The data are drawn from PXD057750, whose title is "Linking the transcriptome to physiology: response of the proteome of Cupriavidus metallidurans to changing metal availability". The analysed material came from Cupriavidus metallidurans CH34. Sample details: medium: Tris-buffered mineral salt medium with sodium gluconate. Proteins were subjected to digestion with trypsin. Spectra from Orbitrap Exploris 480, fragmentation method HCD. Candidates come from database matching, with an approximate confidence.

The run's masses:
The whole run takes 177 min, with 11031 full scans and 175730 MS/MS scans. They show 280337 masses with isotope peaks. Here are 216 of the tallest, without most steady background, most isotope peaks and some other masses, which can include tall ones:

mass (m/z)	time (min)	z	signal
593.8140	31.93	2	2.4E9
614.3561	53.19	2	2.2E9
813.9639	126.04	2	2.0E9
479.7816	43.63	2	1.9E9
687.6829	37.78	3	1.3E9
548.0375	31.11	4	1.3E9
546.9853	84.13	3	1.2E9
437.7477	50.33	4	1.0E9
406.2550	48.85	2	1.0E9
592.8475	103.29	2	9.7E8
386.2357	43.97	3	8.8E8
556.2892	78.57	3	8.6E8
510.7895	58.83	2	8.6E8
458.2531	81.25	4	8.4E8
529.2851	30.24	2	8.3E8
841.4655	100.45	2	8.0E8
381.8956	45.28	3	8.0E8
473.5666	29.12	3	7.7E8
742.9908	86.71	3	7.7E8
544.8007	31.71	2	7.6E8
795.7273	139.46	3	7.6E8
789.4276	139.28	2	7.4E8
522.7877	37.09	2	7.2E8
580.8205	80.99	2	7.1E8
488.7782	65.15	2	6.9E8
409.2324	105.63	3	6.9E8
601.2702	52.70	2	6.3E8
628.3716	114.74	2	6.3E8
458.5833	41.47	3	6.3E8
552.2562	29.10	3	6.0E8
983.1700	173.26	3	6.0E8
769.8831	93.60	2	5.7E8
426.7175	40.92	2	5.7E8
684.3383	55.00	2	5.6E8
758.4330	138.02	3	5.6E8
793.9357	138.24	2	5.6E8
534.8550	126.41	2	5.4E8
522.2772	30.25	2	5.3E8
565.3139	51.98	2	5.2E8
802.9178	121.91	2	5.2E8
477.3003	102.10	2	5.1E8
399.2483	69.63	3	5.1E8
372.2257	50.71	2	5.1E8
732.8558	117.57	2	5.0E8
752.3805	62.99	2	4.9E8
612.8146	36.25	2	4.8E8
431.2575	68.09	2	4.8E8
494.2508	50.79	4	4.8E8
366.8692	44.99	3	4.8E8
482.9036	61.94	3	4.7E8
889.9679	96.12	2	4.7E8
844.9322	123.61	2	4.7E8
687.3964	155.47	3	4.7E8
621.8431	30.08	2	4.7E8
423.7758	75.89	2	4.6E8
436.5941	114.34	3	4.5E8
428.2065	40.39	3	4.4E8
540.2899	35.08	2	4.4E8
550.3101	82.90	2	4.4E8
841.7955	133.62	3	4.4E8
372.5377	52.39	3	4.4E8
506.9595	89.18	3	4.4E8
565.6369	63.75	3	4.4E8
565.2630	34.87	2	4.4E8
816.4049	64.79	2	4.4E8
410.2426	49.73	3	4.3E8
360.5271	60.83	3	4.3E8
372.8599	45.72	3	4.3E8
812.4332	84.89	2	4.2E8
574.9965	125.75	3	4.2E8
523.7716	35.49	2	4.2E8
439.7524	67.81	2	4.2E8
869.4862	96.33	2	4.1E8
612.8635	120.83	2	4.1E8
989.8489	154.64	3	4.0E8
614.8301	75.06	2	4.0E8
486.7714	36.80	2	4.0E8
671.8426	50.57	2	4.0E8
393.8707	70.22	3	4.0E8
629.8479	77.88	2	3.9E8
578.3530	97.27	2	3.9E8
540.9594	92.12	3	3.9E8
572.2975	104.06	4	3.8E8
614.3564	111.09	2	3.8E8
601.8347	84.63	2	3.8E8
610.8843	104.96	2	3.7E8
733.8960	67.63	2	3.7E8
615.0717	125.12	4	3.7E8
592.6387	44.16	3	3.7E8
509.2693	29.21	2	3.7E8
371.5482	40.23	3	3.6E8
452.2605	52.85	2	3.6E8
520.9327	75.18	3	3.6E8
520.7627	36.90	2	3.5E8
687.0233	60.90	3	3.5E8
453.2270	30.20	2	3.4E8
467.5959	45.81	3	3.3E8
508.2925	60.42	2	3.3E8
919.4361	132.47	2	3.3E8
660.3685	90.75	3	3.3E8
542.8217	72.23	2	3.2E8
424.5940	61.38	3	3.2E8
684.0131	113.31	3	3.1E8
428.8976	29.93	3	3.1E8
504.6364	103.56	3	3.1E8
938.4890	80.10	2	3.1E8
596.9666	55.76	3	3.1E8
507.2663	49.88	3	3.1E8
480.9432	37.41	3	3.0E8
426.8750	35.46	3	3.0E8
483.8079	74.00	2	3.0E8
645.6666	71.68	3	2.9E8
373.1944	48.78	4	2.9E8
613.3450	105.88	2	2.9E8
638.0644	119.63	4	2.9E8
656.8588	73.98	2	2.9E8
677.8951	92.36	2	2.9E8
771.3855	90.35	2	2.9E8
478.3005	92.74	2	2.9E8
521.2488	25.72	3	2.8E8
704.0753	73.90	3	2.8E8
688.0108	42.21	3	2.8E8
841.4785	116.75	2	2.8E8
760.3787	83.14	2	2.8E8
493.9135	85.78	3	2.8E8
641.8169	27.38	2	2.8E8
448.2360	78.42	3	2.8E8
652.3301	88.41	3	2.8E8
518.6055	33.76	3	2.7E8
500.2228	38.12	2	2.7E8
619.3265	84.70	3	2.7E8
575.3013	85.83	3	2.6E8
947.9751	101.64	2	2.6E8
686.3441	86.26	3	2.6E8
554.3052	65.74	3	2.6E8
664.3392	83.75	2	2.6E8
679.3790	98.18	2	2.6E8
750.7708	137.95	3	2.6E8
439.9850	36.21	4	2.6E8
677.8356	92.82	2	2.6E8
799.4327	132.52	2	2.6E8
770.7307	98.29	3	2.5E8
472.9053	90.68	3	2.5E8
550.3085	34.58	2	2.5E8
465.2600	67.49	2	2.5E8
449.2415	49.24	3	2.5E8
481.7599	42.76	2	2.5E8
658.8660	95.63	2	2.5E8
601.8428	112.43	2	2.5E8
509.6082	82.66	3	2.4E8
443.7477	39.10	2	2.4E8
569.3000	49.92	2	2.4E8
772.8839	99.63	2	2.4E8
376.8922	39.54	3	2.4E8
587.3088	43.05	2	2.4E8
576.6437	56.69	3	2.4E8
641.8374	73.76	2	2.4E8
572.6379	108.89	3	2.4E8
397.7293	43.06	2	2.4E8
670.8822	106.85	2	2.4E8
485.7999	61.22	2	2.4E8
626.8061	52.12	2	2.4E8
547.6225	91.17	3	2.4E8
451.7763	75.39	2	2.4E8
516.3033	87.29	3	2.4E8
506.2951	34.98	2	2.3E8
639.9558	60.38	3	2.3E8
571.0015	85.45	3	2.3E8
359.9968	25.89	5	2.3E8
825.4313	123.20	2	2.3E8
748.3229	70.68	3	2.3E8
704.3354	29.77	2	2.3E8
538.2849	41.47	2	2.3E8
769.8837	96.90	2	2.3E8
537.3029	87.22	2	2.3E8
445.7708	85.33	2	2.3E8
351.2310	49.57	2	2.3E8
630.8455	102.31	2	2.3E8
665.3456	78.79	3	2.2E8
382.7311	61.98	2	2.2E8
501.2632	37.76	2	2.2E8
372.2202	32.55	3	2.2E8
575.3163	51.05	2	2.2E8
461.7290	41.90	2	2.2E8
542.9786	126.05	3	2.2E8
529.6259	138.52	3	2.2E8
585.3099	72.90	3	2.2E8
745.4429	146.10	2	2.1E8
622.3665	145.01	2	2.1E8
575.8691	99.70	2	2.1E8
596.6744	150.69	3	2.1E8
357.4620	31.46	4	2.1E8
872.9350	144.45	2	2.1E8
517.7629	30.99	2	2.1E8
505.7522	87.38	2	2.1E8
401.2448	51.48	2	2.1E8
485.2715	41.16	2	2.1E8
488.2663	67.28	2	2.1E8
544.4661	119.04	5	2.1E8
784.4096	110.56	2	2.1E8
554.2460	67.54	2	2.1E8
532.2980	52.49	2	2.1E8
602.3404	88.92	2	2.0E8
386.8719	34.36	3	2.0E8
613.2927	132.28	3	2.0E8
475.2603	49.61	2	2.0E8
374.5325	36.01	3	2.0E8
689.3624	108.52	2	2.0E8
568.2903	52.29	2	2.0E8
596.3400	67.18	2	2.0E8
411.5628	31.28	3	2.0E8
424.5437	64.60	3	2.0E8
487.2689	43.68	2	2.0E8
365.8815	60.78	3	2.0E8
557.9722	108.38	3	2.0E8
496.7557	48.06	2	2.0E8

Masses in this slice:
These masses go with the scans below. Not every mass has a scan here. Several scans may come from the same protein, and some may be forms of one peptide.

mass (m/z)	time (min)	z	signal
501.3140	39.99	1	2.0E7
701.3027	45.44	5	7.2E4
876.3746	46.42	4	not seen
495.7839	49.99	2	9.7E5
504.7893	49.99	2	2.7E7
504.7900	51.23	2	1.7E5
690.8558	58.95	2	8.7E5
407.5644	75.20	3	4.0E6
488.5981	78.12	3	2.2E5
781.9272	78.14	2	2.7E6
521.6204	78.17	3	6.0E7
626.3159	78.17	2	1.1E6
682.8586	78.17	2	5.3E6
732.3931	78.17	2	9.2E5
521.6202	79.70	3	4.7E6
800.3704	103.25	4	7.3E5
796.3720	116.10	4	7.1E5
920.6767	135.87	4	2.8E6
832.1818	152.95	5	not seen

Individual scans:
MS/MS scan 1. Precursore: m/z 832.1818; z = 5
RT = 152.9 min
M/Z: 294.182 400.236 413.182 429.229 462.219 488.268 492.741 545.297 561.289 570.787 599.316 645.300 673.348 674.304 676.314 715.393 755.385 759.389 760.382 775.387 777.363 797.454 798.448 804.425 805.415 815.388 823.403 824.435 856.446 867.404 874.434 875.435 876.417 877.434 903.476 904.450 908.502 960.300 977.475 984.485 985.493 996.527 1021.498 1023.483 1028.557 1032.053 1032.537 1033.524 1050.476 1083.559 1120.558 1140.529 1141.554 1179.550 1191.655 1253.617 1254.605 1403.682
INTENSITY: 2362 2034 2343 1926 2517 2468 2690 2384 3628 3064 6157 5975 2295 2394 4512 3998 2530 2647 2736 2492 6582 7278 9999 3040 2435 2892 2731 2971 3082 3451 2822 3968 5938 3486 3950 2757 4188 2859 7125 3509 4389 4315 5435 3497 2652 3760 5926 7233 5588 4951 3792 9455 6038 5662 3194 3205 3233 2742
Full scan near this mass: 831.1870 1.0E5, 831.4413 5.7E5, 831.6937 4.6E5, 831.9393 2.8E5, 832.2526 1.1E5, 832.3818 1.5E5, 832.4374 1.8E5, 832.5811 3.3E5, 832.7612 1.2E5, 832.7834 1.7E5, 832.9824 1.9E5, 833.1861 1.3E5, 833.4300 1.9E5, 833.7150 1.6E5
Assigned peaks:
462.219 → y(4)
492.741 → b(8)++
561.289 → y(5)
570.787 → b(10)++
645.300 → b(5)
676.314 → y(6)
777.363 → y(7)
876.417 → y(8)
977.475 → y(9)
984.485 → b(8)
1050.476 → y(19)++
1083.559 → b(9)
1140.529 → y(10)
1253.617 → y(11)
1254.605 → b(11)-NH3
Best hit: DRFPEPLEVGMQFEGVPEDGDDEDSIIYTVTDVAEDK, high, 90%

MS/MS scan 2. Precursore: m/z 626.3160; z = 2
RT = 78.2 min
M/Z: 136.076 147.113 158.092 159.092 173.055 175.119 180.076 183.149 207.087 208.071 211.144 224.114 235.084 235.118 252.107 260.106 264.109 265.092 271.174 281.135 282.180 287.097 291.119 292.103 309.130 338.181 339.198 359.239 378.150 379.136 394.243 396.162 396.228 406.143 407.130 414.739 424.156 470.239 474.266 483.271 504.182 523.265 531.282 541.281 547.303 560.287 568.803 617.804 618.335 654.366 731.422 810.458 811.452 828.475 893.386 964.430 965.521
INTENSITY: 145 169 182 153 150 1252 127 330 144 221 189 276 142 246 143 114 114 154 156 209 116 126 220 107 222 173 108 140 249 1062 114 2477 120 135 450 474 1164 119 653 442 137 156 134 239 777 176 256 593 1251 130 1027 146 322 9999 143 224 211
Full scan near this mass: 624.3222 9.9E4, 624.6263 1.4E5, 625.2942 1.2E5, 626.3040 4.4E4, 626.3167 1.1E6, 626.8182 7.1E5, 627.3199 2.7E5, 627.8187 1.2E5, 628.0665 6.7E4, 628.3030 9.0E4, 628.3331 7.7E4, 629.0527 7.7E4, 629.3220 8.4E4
Assigned peaks:
158.092 → y(1)-NH3
173.055 → b(2)
175.119 → y(1)
183.149 → internal PL-CO
211.144 → internal PL
224.114 → internal NH-CO
235.118 → internal HP
252.107 → internal NH
260.106 → internal AGM
271.174 → y(2)-NH3
282.180 → internal PLA
287.097 → b(3)
309.130 → internal GNH
359.239 → y(3)
396.162 → a(4)
406.143 → b(4)-H2O
407.130 → b(4)-NH3
414.739 → y(8)++
424.156 → b(4)
470.239 → internal PLAGM
483.271 → y(9)++
504.182 → b(5)-NH3
541.281 → internal PLAGMA
547.303 → y(5)
560.287 → y(11)-NH3++
568.803 → y(11)++
617.804 → parent-NH3++
618.335 → y(6)
731.422 → y(7)
811.452 → y(8)-NH3
828.475 → y(8)
893.386 → b(9)
964.430 → b(10)
965.521 → y(9)
Best hit: DGNHPLAGMALR, very high, 99%

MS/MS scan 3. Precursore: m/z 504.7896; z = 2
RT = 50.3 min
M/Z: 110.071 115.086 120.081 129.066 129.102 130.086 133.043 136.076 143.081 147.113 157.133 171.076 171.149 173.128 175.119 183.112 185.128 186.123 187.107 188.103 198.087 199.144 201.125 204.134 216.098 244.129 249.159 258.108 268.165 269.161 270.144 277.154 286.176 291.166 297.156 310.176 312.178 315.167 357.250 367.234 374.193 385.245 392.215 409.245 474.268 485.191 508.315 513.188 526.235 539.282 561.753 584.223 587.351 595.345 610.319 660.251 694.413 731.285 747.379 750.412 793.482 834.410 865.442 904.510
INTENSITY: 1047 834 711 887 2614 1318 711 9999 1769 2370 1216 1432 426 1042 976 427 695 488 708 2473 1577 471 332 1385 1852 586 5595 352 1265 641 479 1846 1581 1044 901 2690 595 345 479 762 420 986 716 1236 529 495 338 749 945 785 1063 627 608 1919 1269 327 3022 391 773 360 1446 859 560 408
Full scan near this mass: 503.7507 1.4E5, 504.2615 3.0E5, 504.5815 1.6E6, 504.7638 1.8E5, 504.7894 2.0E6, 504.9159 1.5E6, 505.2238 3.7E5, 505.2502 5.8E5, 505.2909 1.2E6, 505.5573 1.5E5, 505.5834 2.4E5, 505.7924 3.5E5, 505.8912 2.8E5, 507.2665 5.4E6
Assigned peaks:
129.102 → y(1)-H2O
130.086 → y(1)-NH3
136.076 → imm. Y
147.113 → y(1)
171.149 → internal VV-CO
173.128 → internal TV-CO
183.112 → internal TV-H2O
187.107 → internal VS
188.103 → a(2)
198.087 → b(2)-H2O
199.144 → internal VV
201.125 → internal TV
216.098 → b(2)
268.165 → internal VVS-H2O
286.176 → internal VVS
297.156 → b(3)-H2O
310.176 → y(2)
315.167 → b(3)
385.245 → internal VVSV
392.215 → y(3)-NH3
409.245 → y(3)
508.315 → y(4)
595.345 → y(5)
694.413 → y(6)
793.482 → y(7)
Best hit: NTVVSVVYK, very high, 99%
Probably co-isolated: AADYLEVAR, charge 2, m/z 504.26; its peaks: b(2) 143.081, y(1) 175.119, b(3) 258.108, y(4) 474.268, y(5) 587.351, y(6) 750.412, y(7) 865.442

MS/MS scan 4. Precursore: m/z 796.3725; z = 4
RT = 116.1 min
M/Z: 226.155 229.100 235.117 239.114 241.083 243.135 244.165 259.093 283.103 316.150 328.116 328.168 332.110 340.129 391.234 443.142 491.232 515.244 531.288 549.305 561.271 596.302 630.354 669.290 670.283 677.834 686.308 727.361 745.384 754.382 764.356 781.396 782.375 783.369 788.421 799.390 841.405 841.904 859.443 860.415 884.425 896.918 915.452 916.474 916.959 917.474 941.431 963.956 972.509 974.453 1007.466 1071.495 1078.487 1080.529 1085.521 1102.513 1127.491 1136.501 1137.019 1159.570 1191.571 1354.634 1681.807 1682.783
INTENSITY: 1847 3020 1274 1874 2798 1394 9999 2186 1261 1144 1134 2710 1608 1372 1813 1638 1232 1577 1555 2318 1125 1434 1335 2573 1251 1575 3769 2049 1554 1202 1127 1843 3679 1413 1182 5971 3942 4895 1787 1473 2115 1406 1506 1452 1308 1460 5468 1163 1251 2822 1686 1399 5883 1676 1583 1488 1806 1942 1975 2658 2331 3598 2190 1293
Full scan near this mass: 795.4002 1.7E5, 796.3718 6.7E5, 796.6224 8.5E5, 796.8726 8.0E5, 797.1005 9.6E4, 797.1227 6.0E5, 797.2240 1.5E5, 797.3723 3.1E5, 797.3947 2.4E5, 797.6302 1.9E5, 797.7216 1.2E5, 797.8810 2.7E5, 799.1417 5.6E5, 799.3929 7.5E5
Assigned peaks:
226.155 → y(2)-H2O
229.100 → internal PM
241.083 → internal EE-H2O
243.135 → internal IE
244.165 → y(2)
259.093 → internal EE
316.150 → b(3)
328.168 → internal PMV
332.110 → internal ESD
391.234 → y(3)
491.232 → internal PMVY
515.244 → b(5)
531.288 → y(5)-H2O
549.305 → y(5)
561.271 → y(15)+++
596.302 → y(11)++
669.290 → b(7)-NH3
677.834 → y(12)++
686.308 → b(7)
727.361 → y(13)++
781.396 → b(8)-H2O
782.375 → b(8)-NH3
799.390 → b(8)
841.405 → y(15)++
841.904 → y(15)++ M+1
884.425 → y(8)
896.918 → y(16)-H2O++
941.431 → y(9)
1071.495 → y(19)++
1078.487 → y(10)
1127.491 → y(20)-NH3++
1191.571 → y(11)
1354.634 → y(12)
1681.807 → y(15)
Best hit: LSDAQGNLIEESDEPMVYLHGGYDGTFPK, very high, 99%

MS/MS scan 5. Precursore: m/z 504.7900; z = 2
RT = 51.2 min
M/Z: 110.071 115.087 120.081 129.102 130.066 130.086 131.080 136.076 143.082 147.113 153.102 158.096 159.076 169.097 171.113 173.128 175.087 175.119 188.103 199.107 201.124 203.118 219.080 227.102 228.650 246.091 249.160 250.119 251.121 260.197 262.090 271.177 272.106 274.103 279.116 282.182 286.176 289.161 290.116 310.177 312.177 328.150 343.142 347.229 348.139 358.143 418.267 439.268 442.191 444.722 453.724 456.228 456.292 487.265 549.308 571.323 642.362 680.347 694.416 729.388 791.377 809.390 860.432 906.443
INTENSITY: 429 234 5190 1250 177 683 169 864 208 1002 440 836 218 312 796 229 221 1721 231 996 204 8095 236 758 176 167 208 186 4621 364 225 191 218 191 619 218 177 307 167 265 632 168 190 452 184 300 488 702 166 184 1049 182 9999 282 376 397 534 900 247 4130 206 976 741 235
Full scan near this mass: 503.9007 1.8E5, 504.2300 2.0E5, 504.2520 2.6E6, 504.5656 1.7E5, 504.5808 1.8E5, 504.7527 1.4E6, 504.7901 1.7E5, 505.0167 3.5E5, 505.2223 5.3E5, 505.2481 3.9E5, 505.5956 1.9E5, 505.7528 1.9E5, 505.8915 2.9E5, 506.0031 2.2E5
Same precursor as scan 3. Recurring here: scan 3's y(1), y(2) and y(6).
Assigned peaks:
129.102 → y(1)-H2O
130.086 → y(1)-NH3
136.076 → imm. Y
147.113 → y(1)
188.103 → a(2)
310.177 → y(2)
694.416 → y(6)
Best hit: NTVVSVVYK, high, 90%
Probably co-isolated: FMSADPALR, charge 2, m/z 504.25; its peaks: y(1) 175.119, b(2) 279.116, y(4) 456.292, y(5) 571.323, y(6) 642.362, y(7) 729.388, y(8) 860.432

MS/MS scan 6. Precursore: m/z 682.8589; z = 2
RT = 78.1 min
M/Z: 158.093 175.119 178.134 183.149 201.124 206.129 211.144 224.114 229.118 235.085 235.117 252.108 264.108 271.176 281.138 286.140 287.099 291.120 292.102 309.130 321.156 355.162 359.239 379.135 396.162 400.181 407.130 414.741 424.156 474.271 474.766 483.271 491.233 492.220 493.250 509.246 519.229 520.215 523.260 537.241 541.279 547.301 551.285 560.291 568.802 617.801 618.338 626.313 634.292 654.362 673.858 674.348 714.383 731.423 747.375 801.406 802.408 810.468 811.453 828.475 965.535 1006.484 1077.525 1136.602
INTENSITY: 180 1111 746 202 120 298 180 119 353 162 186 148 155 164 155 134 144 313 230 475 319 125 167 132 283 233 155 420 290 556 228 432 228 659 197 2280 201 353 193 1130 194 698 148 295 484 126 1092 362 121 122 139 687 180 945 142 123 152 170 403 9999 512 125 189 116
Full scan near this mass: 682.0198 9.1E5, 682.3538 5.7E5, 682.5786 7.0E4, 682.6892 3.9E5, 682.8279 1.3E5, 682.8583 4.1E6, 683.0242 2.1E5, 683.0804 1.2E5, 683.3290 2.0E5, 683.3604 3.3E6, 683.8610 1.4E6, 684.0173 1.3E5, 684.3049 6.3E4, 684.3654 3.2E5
Compared with scan 2, the neutral mass is about 113.09 Da heavier. The two peak together, so the shorter may have broken off the longer in the ion source. The peaks in common include that scan's y(5), y(6), y(7), y(8), y(8)++, y(9), y(9)++ and y(11)++. Shifted by that mass: that scan's b(2) to 286.140 (b(3) here), b(3) to 400.181 (b(4) here), b(4) to 537.241 (b(5) here), b(9) to 1006.484 (b(10) here).
Assigned peaks:
158.093 → y(1)-NH3
175.119 → y(1)
183.149 → internal PL-CO
201.124 → a(2)
211.144 → internal PL
224.114 → internal NH-CO
229.118 → b(2)
235.117 → internal HP
252.108 → internal NH
271.176 → y(2)-NH3
286.140 → b(3)
287.099 → internal DGN
309.130 → internal GNH
359.239 → y(3)
400.181 → b(4)
414.741 → y(8)++
424.156 → internal DGNH
483.271 → y(9)++
509.246 → a(5)
519.229 → b(5)-H2O
520.215 → b(5)-NH3
537.241 → b(5)
541.279 → internal PLAGMA
547.301 → y(5)
560.291 → y(11)-NH3++
568.802 → y(11)++
617.801 → y(12)-NH3++
618.338 → y(6)
626.313 → y(12)++
634.292 → b(6)
673.858 → parent-H2O++
674.348 → parent-NH3++
731.423 → y(7)
747.375 → b(7)
811.453 → y(8)-NH3
828.475 → y(8)
965.535 → y(9)
1006.484 → b(10)
1136.602 → y(11)
Best hit: LDGNHPLAGMALR, very high, 99%

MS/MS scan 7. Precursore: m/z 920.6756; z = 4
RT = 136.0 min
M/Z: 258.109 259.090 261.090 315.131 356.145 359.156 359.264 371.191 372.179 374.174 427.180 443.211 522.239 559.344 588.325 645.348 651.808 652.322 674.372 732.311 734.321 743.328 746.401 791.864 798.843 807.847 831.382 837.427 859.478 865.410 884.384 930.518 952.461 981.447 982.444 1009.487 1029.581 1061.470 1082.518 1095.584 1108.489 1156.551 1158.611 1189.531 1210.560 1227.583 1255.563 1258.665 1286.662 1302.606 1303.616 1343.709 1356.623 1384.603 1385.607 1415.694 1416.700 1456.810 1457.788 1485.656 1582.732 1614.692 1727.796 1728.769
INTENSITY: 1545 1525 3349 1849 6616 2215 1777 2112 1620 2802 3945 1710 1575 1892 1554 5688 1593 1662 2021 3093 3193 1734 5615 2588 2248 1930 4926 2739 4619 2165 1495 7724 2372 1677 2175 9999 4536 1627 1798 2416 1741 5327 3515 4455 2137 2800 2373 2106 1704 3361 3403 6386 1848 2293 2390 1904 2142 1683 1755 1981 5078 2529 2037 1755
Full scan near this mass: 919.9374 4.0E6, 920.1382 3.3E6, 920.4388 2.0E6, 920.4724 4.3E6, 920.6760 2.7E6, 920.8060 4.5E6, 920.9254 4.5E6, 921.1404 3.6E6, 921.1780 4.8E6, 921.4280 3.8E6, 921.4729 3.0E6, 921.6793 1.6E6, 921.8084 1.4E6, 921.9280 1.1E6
Assigned peaks:
356.145 → internal EPE
359.264 → y(3)
371.191 → internal ELQ
372.179 → b(3)
427.180 → internal PEEA
443.211 → b(4)
559.344 → y(5)
674.372 → y(6)
734.321 → b(14)-H2O++
743.328 → b(14)++
791.864 → y(14)++
798.843 → b(15)-H2O++
807.847 → b(15)++
837.427 → y(7)
865.410 → b(8)
952.461 → y(8)
1009.487 → y(9)
1108.489 → b(11)
1156.551 → y(10)
1189.531 → y(32)+++
1210.560 → y(11)-NH3
1227.583 → y(11)
1255.563 → b(12)
1356.623 → y(12)
1384.603 → b(13)
1385.607 → b(13) M+1
1485.656 → b(14)
1582.732 → y(14)
1614.692 → b(15)
1727.796 → b(16)
Best hit: IEEALDGHDAGFETELQLEPEEAFGDYDAELVK, very high, 99%

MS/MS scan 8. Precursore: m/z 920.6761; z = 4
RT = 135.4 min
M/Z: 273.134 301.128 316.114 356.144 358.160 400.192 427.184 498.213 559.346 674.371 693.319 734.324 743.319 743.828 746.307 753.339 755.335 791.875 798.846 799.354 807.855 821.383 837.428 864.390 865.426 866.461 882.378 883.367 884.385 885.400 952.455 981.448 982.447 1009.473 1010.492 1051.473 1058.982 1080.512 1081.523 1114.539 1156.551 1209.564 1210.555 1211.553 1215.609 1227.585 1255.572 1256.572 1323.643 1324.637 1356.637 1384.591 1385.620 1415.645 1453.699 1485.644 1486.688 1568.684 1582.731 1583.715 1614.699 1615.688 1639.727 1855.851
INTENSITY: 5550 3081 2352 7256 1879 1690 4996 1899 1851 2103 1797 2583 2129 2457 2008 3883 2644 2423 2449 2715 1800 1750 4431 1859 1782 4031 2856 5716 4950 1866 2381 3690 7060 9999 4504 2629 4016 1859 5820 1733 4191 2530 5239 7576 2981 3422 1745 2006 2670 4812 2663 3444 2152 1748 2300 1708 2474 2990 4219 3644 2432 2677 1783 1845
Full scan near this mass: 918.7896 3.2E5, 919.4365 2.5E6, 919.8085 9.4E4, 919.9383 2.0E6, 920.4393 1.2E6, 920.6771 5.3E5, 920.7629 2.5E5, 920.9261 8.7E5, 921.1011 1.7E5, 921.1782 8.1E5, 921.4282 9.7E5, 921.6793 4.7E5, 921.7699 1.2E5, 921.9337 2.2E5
Same precursor as scan 7. Shared peaks include scan 7's y(7), y(8), y(9), y(10), y(11), y(12), y(14) and y(14)++.
Assigned peaks:
316.114 → internal DAE
356.144 → internal EPE
427.184 → internal PEEA
559.346 → y(5)
674.371 → y(6)
734.324 → b(14)-H2O++
743.319 → b(14)++
791.875 → y(14)++
798.846 → b(15)-H2O++
799.354 → b(15)-H2O++ M+1
807.855 → b(15)++
837.428 → y(7)
864.390 → b(16)++
952.455 → y(8)
1009.473 → y(9)
1051.473 → b(10)
1156.551 → y(10)
1209.564 → y(11)-H2O
1210.555 → y(11)-NH3
1211.553 → y(11)-NH3 M+1
1227.585 → y(11)
1255.572 → b(12)
1256.572 → b(12) M+1
1356.637 → y(12)
1384.591 → b(13)
1485.644 → b(14)
1582.731 → y(14)
1614.699 → b(15)
1855.851 → b(17)
Best hit: IEEALDGHDAGFETELQLEPEEAFGDYDAELVK, very high, 99%
Probably co-isolated: SLADELEVVEGMQFDR, charge 2, m/z 919.44; its peaks: y(6) 753.339, y(7) 882.378, y(8) 981.448, y(9) 1080.512

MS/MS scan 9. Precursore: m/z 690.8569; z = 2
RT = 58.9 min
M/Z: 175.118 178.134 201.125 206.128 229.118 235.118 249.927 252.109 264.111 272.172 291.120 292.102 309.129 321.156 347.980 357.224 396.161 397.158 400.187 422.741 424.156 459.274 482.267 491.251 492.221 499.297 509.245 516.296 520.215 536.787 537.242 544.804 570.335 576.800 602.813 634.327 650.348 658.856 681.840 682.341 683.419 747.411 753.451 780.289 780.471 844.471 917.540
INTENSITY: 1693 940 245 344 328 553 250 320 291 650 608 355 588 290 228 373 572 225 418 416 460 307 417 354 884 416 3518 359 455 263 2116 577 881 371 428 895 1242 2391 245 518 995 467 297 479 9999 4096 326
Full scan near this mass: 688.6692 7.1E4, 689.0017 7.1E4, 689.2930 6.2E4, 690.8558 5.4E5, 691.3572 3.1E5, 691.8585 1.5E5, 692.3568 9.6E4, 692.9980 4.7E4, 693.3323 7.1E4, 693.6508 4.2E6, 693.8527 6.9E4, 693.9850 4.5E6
Against scan 6, the neutral mass is about 16.00 Da heavier. Recurring here: scan 6's b(2), b(4), b(5) and y(1). Moved by the same mass, divided by the ion's charge: that scan's y(6) to 634.327, y(7) to 747.411, y(8) to 844.471, y(8)++ to 422.741, y(11)++ to 576.800.
Assigned peaks:
175.118 → y(1)
201.125 → a(2)
229.118 → b(2)
309.129 → internal GNH
400.187 → b(4)
422.741 → y(8)++
424.156 → internal DGNH
499.297 → y(5)-CH4SO
509.245 → a(5)
520.215 → b(5)-NH3
537.242 → b(5)
544.804 → y(11)-CH4SO++
570.335 → y(6)-CH4SO
576.800 → y(11)++
634.327 → y(6)
658.856 → parent-CH4SO++
681.840 → parent-H2O++
682.341 → parent-NH3++
683.419 → y(7)-CH4SO
747.411 → y(7)
780.471 → y(8)-CH4SO
844.471 → y(8)
Best hit: LDGNHPLAGM[Oxidation]ALR, very high, 99%

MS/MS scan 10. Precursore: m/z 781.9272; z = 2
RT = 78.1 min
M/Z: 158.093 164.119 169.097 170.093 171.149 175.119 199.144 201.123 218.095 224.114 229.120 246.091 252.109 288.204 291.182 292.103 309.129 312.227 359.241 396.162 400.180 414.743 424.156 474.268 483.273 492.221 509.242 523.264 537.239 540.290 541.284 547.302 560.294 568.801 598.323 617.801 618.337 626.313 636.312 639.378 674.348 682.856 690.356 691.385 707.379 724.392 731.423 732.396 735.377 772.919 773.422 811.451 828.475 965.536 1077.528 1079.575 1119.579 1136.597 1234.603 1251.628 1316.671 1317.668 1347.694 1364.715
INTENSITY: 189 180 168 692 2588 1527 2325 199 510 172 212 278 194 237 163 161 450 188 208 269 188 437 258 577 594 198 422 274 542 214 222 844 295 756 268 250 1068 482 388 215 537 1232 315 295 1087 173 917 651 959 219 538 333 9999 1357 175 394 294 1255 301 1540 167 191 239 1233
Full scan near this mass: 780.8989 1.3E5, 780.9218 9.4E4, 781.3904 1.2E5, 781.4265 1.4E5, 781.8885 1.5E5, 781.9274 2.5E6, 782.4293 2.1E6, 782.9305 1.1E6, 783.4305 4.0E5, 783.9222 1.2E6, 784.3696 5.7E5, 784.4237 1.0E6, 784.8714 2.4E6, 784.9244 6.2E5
Compared with scan 6, the neutral mass is about 198.14 Da heavier. The peaks in common include scan 6's y(7), y(8), y(8)++, y(9), y(9)++, y(11), y(11)++ and y(12)++. Moved by the same mass: that scan's b(4) to 598.323 (b(6) here), b(5) to 735.377 (b(7) here).
Assigned peaks:
158.093 → y(1)-NH3
171.149 → a(2)
175.119 → y(1)
199.144 → b(2)
201.123 → internal LD-CO
224.114 → internal NH-CO
229.120 → internal LD
252.109 → internal NH
288.204 → y(2)
309.129 → internal GNH
312.227 → b(3)
359.241 → y(3)
400.180 → internal LDGN
414.743 → y(8)++
424.156 → internal DGNH
483.273 → y(9)++
540.290 → y(10)++
541.284 → internal PLAGMA
547.302 → y(5)
560.294 → y(11)-NH3++
568.801 → y(11)++
598.323 → b(6)
617.801 → y(12)-NH3++
618.337 → y(6)
626.313 → y(12)++
674.348 → y(13)-NH3++
682.856 → y(13)++
707.379 → a(7)
731.423 → y(7)
732.396 → y(14)++
735.377 → b(7)
772.919 → parent-H2O++
773.422 → parent-NH3++
811.451 → y(8)-NH3
828.475 → y(8)
965.536 → y(9)
1079.575 → y(10)
1119.579 → y(11)-NH3
1136.597 → y(11)
1234.603 → y(12)-NH3
1251.628 → y(12)
1347.694 → y(13)-NH3
1364.715 → y(13)
Best hit: VVLDGNHPLAGMALR, very high, 99%

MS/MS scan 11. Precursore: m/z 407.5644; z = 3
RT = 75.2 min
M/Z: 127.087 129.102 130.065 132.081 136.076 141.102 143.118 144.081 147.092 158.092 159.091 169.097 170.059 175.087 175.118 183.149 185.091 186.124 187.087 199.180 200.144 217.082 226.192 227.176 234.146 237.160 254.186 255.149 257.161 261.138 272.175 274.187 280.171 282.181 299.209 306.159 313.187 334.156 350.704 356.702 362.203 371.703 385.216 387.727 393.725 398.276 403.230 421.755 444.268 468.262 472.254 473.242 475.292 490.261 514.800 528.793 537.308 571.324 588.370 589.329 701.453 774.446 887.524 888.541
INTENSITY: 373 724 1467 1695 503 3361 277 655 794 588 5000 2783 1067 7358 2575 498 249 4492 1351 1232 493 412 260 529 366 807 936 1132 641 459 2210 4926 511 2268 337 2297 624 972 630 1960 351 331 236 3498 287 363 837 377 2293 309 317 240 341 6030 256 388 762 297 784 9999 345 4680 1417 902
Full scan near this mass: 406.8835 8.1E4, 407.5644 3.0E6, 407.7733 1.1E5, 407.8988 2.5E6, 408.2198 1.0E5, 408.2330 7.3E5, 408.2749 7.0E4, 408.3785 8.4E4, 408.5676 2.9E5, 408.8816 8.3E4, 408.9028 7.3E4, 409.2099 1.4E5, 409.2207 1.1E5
Assigned peaks:
158.092 → y(1)-NH3
159.091 → imm. W
175.118 → y(1)
217.082 → internal SE
257.161 → y(2)-NH3
274.187 → y(2)
299.209 → internal LK[Carbamidomethyl]
306.159 → a(2)
334.156 → b(2)
385.216 → y(3)-H2O
387.727 → y(6)++
398.276 → internal LK[Carbamidomethyl]V
403.230 → y(3)
444.268 → y(7)++
472.254 → y(4)-H2O
490.261 → y(4)
528.793 → y(8)-NH3++
537.308 → y(8)++
571.324 → y(5)-H2O
589.329 → y(5)
774.446 → y(6)
887.524 → y(7)
Best hit: FWLK[Carbamidomethyl]VSEVR, high, 90%

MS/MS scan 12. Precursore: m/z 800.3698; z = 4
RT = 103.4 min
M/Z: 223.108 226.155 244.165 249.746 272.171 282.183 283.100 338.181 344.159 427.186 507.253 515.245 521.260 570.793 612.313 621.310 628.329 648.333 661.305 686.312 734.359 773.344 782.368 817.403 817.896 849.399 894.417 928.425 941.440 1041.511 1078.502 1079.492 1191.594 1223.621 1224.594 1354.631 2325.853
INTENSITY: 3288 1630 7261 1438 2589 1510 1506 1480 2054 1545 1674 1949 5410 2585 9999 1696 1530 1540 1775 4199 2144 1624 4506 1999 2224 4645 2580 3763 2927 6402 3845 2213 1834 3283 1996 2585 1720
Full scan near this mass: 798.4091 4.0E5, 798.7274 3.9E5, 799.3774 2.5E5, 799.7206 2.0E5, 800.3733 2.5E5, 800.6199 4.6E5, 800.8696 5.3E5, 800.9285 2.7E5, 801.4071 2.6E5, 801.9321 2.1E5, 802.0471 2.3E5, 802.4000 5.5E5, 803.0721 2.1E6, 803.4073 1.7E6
Against scan 4, this peptide measures about 15.99 Da heavier. Shared peaks include that scan's b(5), b(7), y(2), y(9), y(10), y(11) and y(12). Shifted by that mass, divided by the ion's charge: that scan's y(15)++ to 849.399, y(19)++ to 1079.492.
Assigned peaks:
226.155 → y(2)-H2O
244.165 → y(2)
515.245 → b(5)
686.312 → b(7)
782.368 → b(8)-NH3
817.403 → y(15)-CH4SO++
849.399 → y(15)++
941.440 → y(9)
1041.511 → b(10)
1078.502 → y(10)
1079.492 → y(19)++
1191.594 → y(11)
1354.631 → y(12)
Best hit: LSDAQGNLIEESDEPM[Oxidation]VYLHGGYDGTFPK, high, 90%

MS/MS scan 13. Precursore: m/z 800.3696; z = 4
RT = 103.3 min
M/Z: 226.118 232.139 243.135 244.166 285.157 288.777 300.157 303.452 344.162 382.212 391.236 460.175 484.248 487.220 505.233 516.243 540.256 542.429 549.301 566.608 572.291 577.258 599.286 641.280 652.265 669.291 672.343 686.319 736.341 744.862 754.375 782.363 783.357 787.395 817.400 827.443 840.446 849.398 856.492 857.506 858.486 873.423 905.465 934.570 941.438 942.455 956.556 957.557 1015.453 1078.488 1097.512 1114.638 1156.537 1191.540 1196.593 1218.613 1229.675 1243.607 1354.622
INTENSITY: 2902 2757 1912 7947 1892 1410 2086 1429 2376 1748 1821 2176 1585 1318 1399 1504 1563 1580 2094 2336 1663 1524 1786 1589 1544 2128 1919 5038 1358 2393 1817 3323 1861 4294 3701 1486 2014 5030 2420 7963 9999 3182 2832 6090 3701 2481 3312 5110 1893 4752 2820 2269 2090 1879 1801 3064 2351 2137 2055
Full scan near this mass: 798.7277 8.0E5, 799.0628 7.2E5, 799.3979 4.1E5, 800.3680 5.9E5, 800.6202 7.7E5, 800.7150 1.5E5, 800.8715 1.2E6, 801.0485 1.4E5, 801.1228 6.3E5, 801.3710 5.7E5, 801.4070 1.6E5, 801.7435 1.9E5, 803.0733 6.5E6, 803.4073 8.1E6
The same precursor as scan 12 and at about the same time. Shared peaks include scan 12's b(7), y(2), y(9), y(10), y(12) and y(15)++.
Assigned peaks:
244.166 → y(2)
285.157 → internal GNL
344.162 → internal PM[Oxidation]V
391.236 → y(3)
549.301 → y(5)
566.608 → y(15)+++
669.291 → b(7)-NH3
686.319 → b(7)
782.363 → b(8)-NH3
817.400 → y(15)-CH4SO++
849.398 → y(15)++
941.438 → y(9)
1078.488 → y(10)
1191.540 → y(21)-H2O++
1354.622 → y(12)
Best hit: LSDAQGNLIEESDEPM[Oxidation]VYLHGGYDGTFPK, high, 90%

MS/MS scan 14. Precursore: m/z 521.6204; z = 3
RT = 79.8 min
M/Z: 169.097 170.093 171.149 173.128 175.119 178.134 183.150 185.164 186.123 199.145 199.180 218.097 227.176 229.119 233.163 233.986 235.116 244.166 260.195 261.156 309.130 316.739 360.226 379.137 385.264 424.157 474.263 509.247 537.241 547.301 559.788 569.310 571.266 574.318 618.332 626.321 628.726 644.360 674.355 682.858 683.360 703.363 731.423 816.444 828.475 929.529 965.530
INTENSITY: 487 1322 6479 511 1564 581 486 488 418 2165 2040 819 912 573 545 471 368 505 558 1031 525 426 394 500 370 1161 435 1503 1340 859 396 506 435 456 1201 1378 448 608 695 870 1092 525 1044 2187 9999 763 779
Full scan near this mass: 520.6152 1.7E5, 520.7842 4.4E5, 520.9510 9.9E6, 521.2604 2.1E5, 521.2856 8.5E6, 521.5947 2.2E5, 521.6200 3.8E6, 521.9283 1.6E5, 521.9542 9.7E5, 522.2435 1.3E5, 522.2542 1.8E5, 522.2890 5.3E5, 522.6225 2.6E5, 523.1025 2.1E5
Same neutral mass as scan 10, at another charge, but 2 min later. Recurring here: that scan's y(1), y(5), y(6), y(7), y(8), y(9), y(12)++ and y(13)++.
Assigned peaks:
171.149 → a(2)
175.119 → y(1)
199.145 → b(2)
229.119 → internal LD
235.116 → internal HP
309.130 → internal GNH
424.157 → internal DGNH
547.301 → y(5)
618.332 → y(6)
626.321 → y(12)++
682.858 → y(13)++
683.360 → y(13)++ M+1
731.423 → y(7)
828.475 → y(8)
965.530 → y(9)
Best hit: VVLDGNHPLAGMALR, very high, 99%

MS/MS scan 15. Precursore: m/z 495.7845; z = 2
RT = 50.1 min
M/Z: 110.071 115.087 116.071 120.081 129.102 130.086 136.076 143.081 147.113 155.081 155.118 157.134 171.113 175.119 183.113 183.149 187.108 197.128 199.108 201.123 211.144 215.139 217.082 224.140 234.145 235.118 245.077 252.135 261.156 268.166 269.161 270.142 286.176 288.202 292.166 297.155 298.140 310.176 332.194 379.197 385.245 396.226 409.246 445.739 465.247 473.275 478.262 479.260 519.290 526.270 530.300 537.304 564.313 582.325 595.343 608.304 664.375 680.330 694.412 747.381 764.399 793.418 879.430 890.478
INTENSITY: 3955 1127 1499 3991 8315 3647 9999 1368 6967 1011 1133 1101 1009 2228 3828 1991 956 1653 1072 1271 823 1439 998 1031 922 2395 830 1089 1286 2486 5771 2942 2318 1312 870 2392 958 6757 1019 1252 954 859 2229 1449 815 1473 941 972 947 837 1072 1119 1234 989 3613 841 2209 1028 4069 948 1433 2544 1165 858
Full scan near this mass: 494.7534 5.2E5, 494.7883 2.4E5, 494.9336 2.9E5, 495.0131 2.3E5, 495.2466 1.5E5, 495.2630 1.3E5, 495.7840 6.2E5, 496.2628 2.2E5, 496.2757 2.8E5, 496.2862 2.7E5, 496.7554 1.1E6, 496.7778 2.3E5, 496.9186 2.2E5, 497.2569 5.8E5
Relative to scan 3, this peptide measures about 18.01 Da lighter. Recurring here: that scan's y(1), y(2), y(3), y(5) and y(6). Shifted by that mass: that scan's b(3) to 297.155.
Assigned peaks:
129.102 → y(1)-H2O
130.086 → y(1)-NH3
136.076 → imm. Y
147.113 → y(1)
155.118 → internal T[Dehydrated]V-CO
183.113 → internal T[Dehydrated]V
187.108 → internal VS
268.166 → internal VVS-H2O
269.161 → a(3)
286.176 → internal VVS
292.166 → y(2)-H2O
297.155 → b(3)
310.176 → y(2)
379.197 → b(4)-NH3
385.245 → internal VVSV
396.226 → b(4)
409.246 → y(3)
465.247 → b(5)-H2O
564.313 → b(6)-H2O
582.325 → b(6)
595.343 → y(5)
694.412 → y(6)
Best hit: NT[Dehydrated]VVSVVYK, high, 85% / none of these, very low, 15%

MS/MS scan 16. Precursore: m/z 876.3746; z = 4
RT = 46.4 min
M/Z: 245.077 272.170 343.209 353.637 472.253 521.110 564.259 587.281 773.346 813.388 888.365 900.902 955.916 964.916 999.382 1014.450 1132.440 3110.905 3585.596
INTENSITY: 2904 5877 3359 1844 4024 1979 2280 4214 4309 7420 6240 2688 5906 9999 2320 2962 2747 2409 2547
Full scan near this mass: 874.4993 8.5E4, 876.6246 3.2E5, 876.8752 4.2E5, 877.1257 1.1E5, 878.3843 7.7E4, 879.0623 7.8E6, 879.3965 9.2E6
Assigned peaks:
245.077 → internal DE
272.170 → y(2)
343.209 → y(3)
472.253 → y(4)
587.281 → y(5)
773.346 → y(7)
888.365 → y(8)
955.916 → b(19)-H2O++
964.916 → b(19)++
999.382 → y(9)-H2O
1014.450 → b(20)++
1132.440 → y(10)
Best hit: EATSEEVEHGHAHGASGIEVVDEDEDGEDEAPR, high, 90%

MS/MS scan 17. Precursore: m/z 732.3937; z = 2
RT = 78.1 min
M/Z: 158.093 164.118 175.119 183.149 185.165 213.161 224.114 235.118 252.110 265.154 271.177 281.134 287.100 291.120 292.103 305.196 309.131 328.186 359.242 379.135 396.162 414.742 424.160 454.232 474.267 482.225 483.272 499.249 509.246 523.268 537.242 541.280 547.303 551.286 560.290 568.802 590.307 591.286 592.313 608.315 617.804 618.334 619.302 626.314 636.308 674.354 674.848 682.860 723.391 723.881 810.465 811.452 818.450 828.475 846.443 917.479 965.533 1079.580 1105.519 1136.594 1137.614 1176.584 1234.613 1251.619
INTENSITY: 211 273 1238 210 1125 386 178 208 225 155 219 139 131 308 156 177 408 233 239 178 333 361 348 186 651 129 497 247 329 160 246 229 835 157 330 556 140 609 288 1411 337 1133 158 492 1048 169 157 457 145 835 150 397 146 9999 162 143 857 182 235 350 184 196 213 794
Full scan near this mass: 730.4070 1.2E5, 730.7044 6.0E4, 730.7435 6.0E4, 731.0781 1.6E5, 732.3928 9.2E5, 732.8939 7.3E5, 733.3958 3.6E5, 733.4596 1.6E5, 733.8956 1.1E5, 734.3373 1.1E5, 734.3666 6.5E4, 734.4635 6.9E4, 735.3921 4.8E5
Against scan 14, this peptide measures about 99.07 Da lighter. Shared peaks include scan 14's y(1), y(5), y(6), y(8), y(9), y(12)++ and y(13)++.
Assigned peaks:
158.093 → y(1)-NH3
175.119 → y(1)
185.165 → a(2)
213.161 → b(2)
224.114 → internal NH-CO
235.118 → internal HP
252.110 → internal NH
271.177 → y(2)-NH3
287.100 → internal DGN
309.131 → internal GNH
328.186 → b(3)
359.242 → y(3)
414.742 → y(8)++
424.160 → internal DGNH
482.225 → b(5)-NH3
483.272 → y(9)++
499.249 → b(5)
541.280 → internal PLAGMA
547.303 → y(5)
560.290 → y(11)-NH3++
568.802 → y(11)++
608.315 → a(6)
617.804 → y(12)-NH3++
618.334 → y(6)
626.314 → y(12)++
636.308 → b(6)
674.354 → y(13)-NH3++
682.860 → y(13)++
723.391 → parent-H2O++
723.881 → parent-NH3++
811.452 → y(8)-NH3
818.450 → a(8)
828.475 → y(8)
846.443 → b(8)
917.479 → b(9)
965.533 → y(9)
1079.580 → y(10)
1136.594 → y(11)
1176.584 → b(12)
1234.613 → y(12)-NH3
1251.619 → y(12)
Best hit: VLDGNHPLAGMALR, very high, 99%

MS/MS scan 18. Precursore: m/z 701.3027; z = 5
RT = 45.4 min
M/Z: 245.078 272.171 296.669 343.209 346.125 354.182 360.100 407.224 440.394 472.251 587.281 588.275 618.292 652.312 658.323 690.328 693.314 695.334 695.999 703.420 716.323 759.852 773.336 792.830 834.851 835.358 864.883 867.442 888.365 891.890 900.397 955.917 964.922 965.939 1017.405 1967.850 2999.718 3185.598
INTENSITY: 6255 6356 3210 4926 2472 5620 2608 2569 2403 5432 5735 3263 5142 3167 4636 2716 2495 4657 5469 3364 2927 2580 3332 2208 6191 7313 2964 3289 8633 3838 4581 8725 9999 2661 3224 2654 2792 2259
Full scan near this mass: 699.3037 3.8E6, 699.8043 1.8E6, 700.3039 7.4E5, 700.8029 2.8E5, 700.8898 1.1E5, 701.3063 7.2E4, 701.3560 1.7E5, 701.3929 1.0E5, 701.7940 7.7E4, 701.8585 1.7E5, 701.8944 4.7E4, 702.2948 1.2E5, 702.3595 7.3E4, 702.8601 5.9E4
The same neutral mass as scan 16, at another charge. Shared peaks include scan 16's b(19)++, y(2), y(3), y(4), y(5), y(7) and y(8).
Assigned peaks:
245.078 → internal DE
272.171 → y(2)
343.209 → y(3)
346.125 → internal SEE
360.100 → internal DED
472.251 → y(4)
587.281 → y(5)
716.323 → y(6)
773.336 → y(7)
834.851 → b(17)-H2O++
835.358 → b(17)-H2O++ M+1
888.365 → y(8)
900.397 → b(18)++
955.917 → b(19)-H2O++
964.922 → b(19)++
1017.405 → y(9)
Best hit: EATSEEVEHGHAHGASGIEVVDEDEDGEDEAPR, high, 90%

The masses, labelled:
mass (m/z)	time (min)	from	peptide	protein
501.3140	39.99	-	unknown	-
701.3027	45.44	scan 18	EATSEEVEHGHAHGASGIEVVDEDEDGEDEAPR	slyD
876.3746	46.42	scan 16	EATSEEVEHGHAHGASGIEVVDEDEDGEDEAPR	slyD
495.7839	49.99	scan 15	NT[Dehydrated]VVSVVYK	slyD
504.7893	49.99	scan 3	NTVVSVVYK	slyD
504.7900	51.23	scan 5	NTVVSVVYK	slyD
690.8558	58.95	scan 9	LDGNHPLAGM[Oxidation]ALR	slyD
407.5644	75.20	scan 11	FWLK[Carbamidomethyl]VSEVR	slyD
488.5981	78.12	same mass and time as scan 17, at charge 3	VLDGNHPLAGMALR	slyD
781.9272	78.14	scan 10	VVLDGNHPLAGMALR	slyD
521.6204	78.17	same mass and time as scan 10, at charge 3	VVLDGNHPLAGMALR	slyD
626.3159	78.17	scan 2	DGNHPLAGMALR	slyD
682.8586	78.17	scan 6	LDGNHPLAGMALR	slyD
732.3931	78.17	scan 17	VLDGNHPLAGMALR	slyD
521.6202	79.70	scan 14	VVLDGNHPLAGMALR	slyD
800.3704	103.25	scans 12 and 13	LSDAQGNLIEESDEPM[Oxidation]VYLHGGYDGTFPK	slyD
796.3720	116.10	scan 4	LSDAQGNLIEESDEPMVYLHGGYDGTFPK	slyD
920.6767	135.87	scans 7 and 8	IEEALDGHDAGFETELQLEPEEAFGDYDAELVK	slyD
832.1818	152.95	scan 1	DRFPEPLEVGMQFEGVPEDGDDEDSIIYTVTDVAEDK	slyD

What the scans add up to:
- Scans 1, 2, 3, 4, 5, 6, 7, 8, 9, 10, 11, 12, 13, 14, 15, 16, 17 and 18: 10 peptides of peptidylprolyl isomerase (slyD, Q1LPG7). These scans cover residues 15-85 and 90-183 of its 186 residues.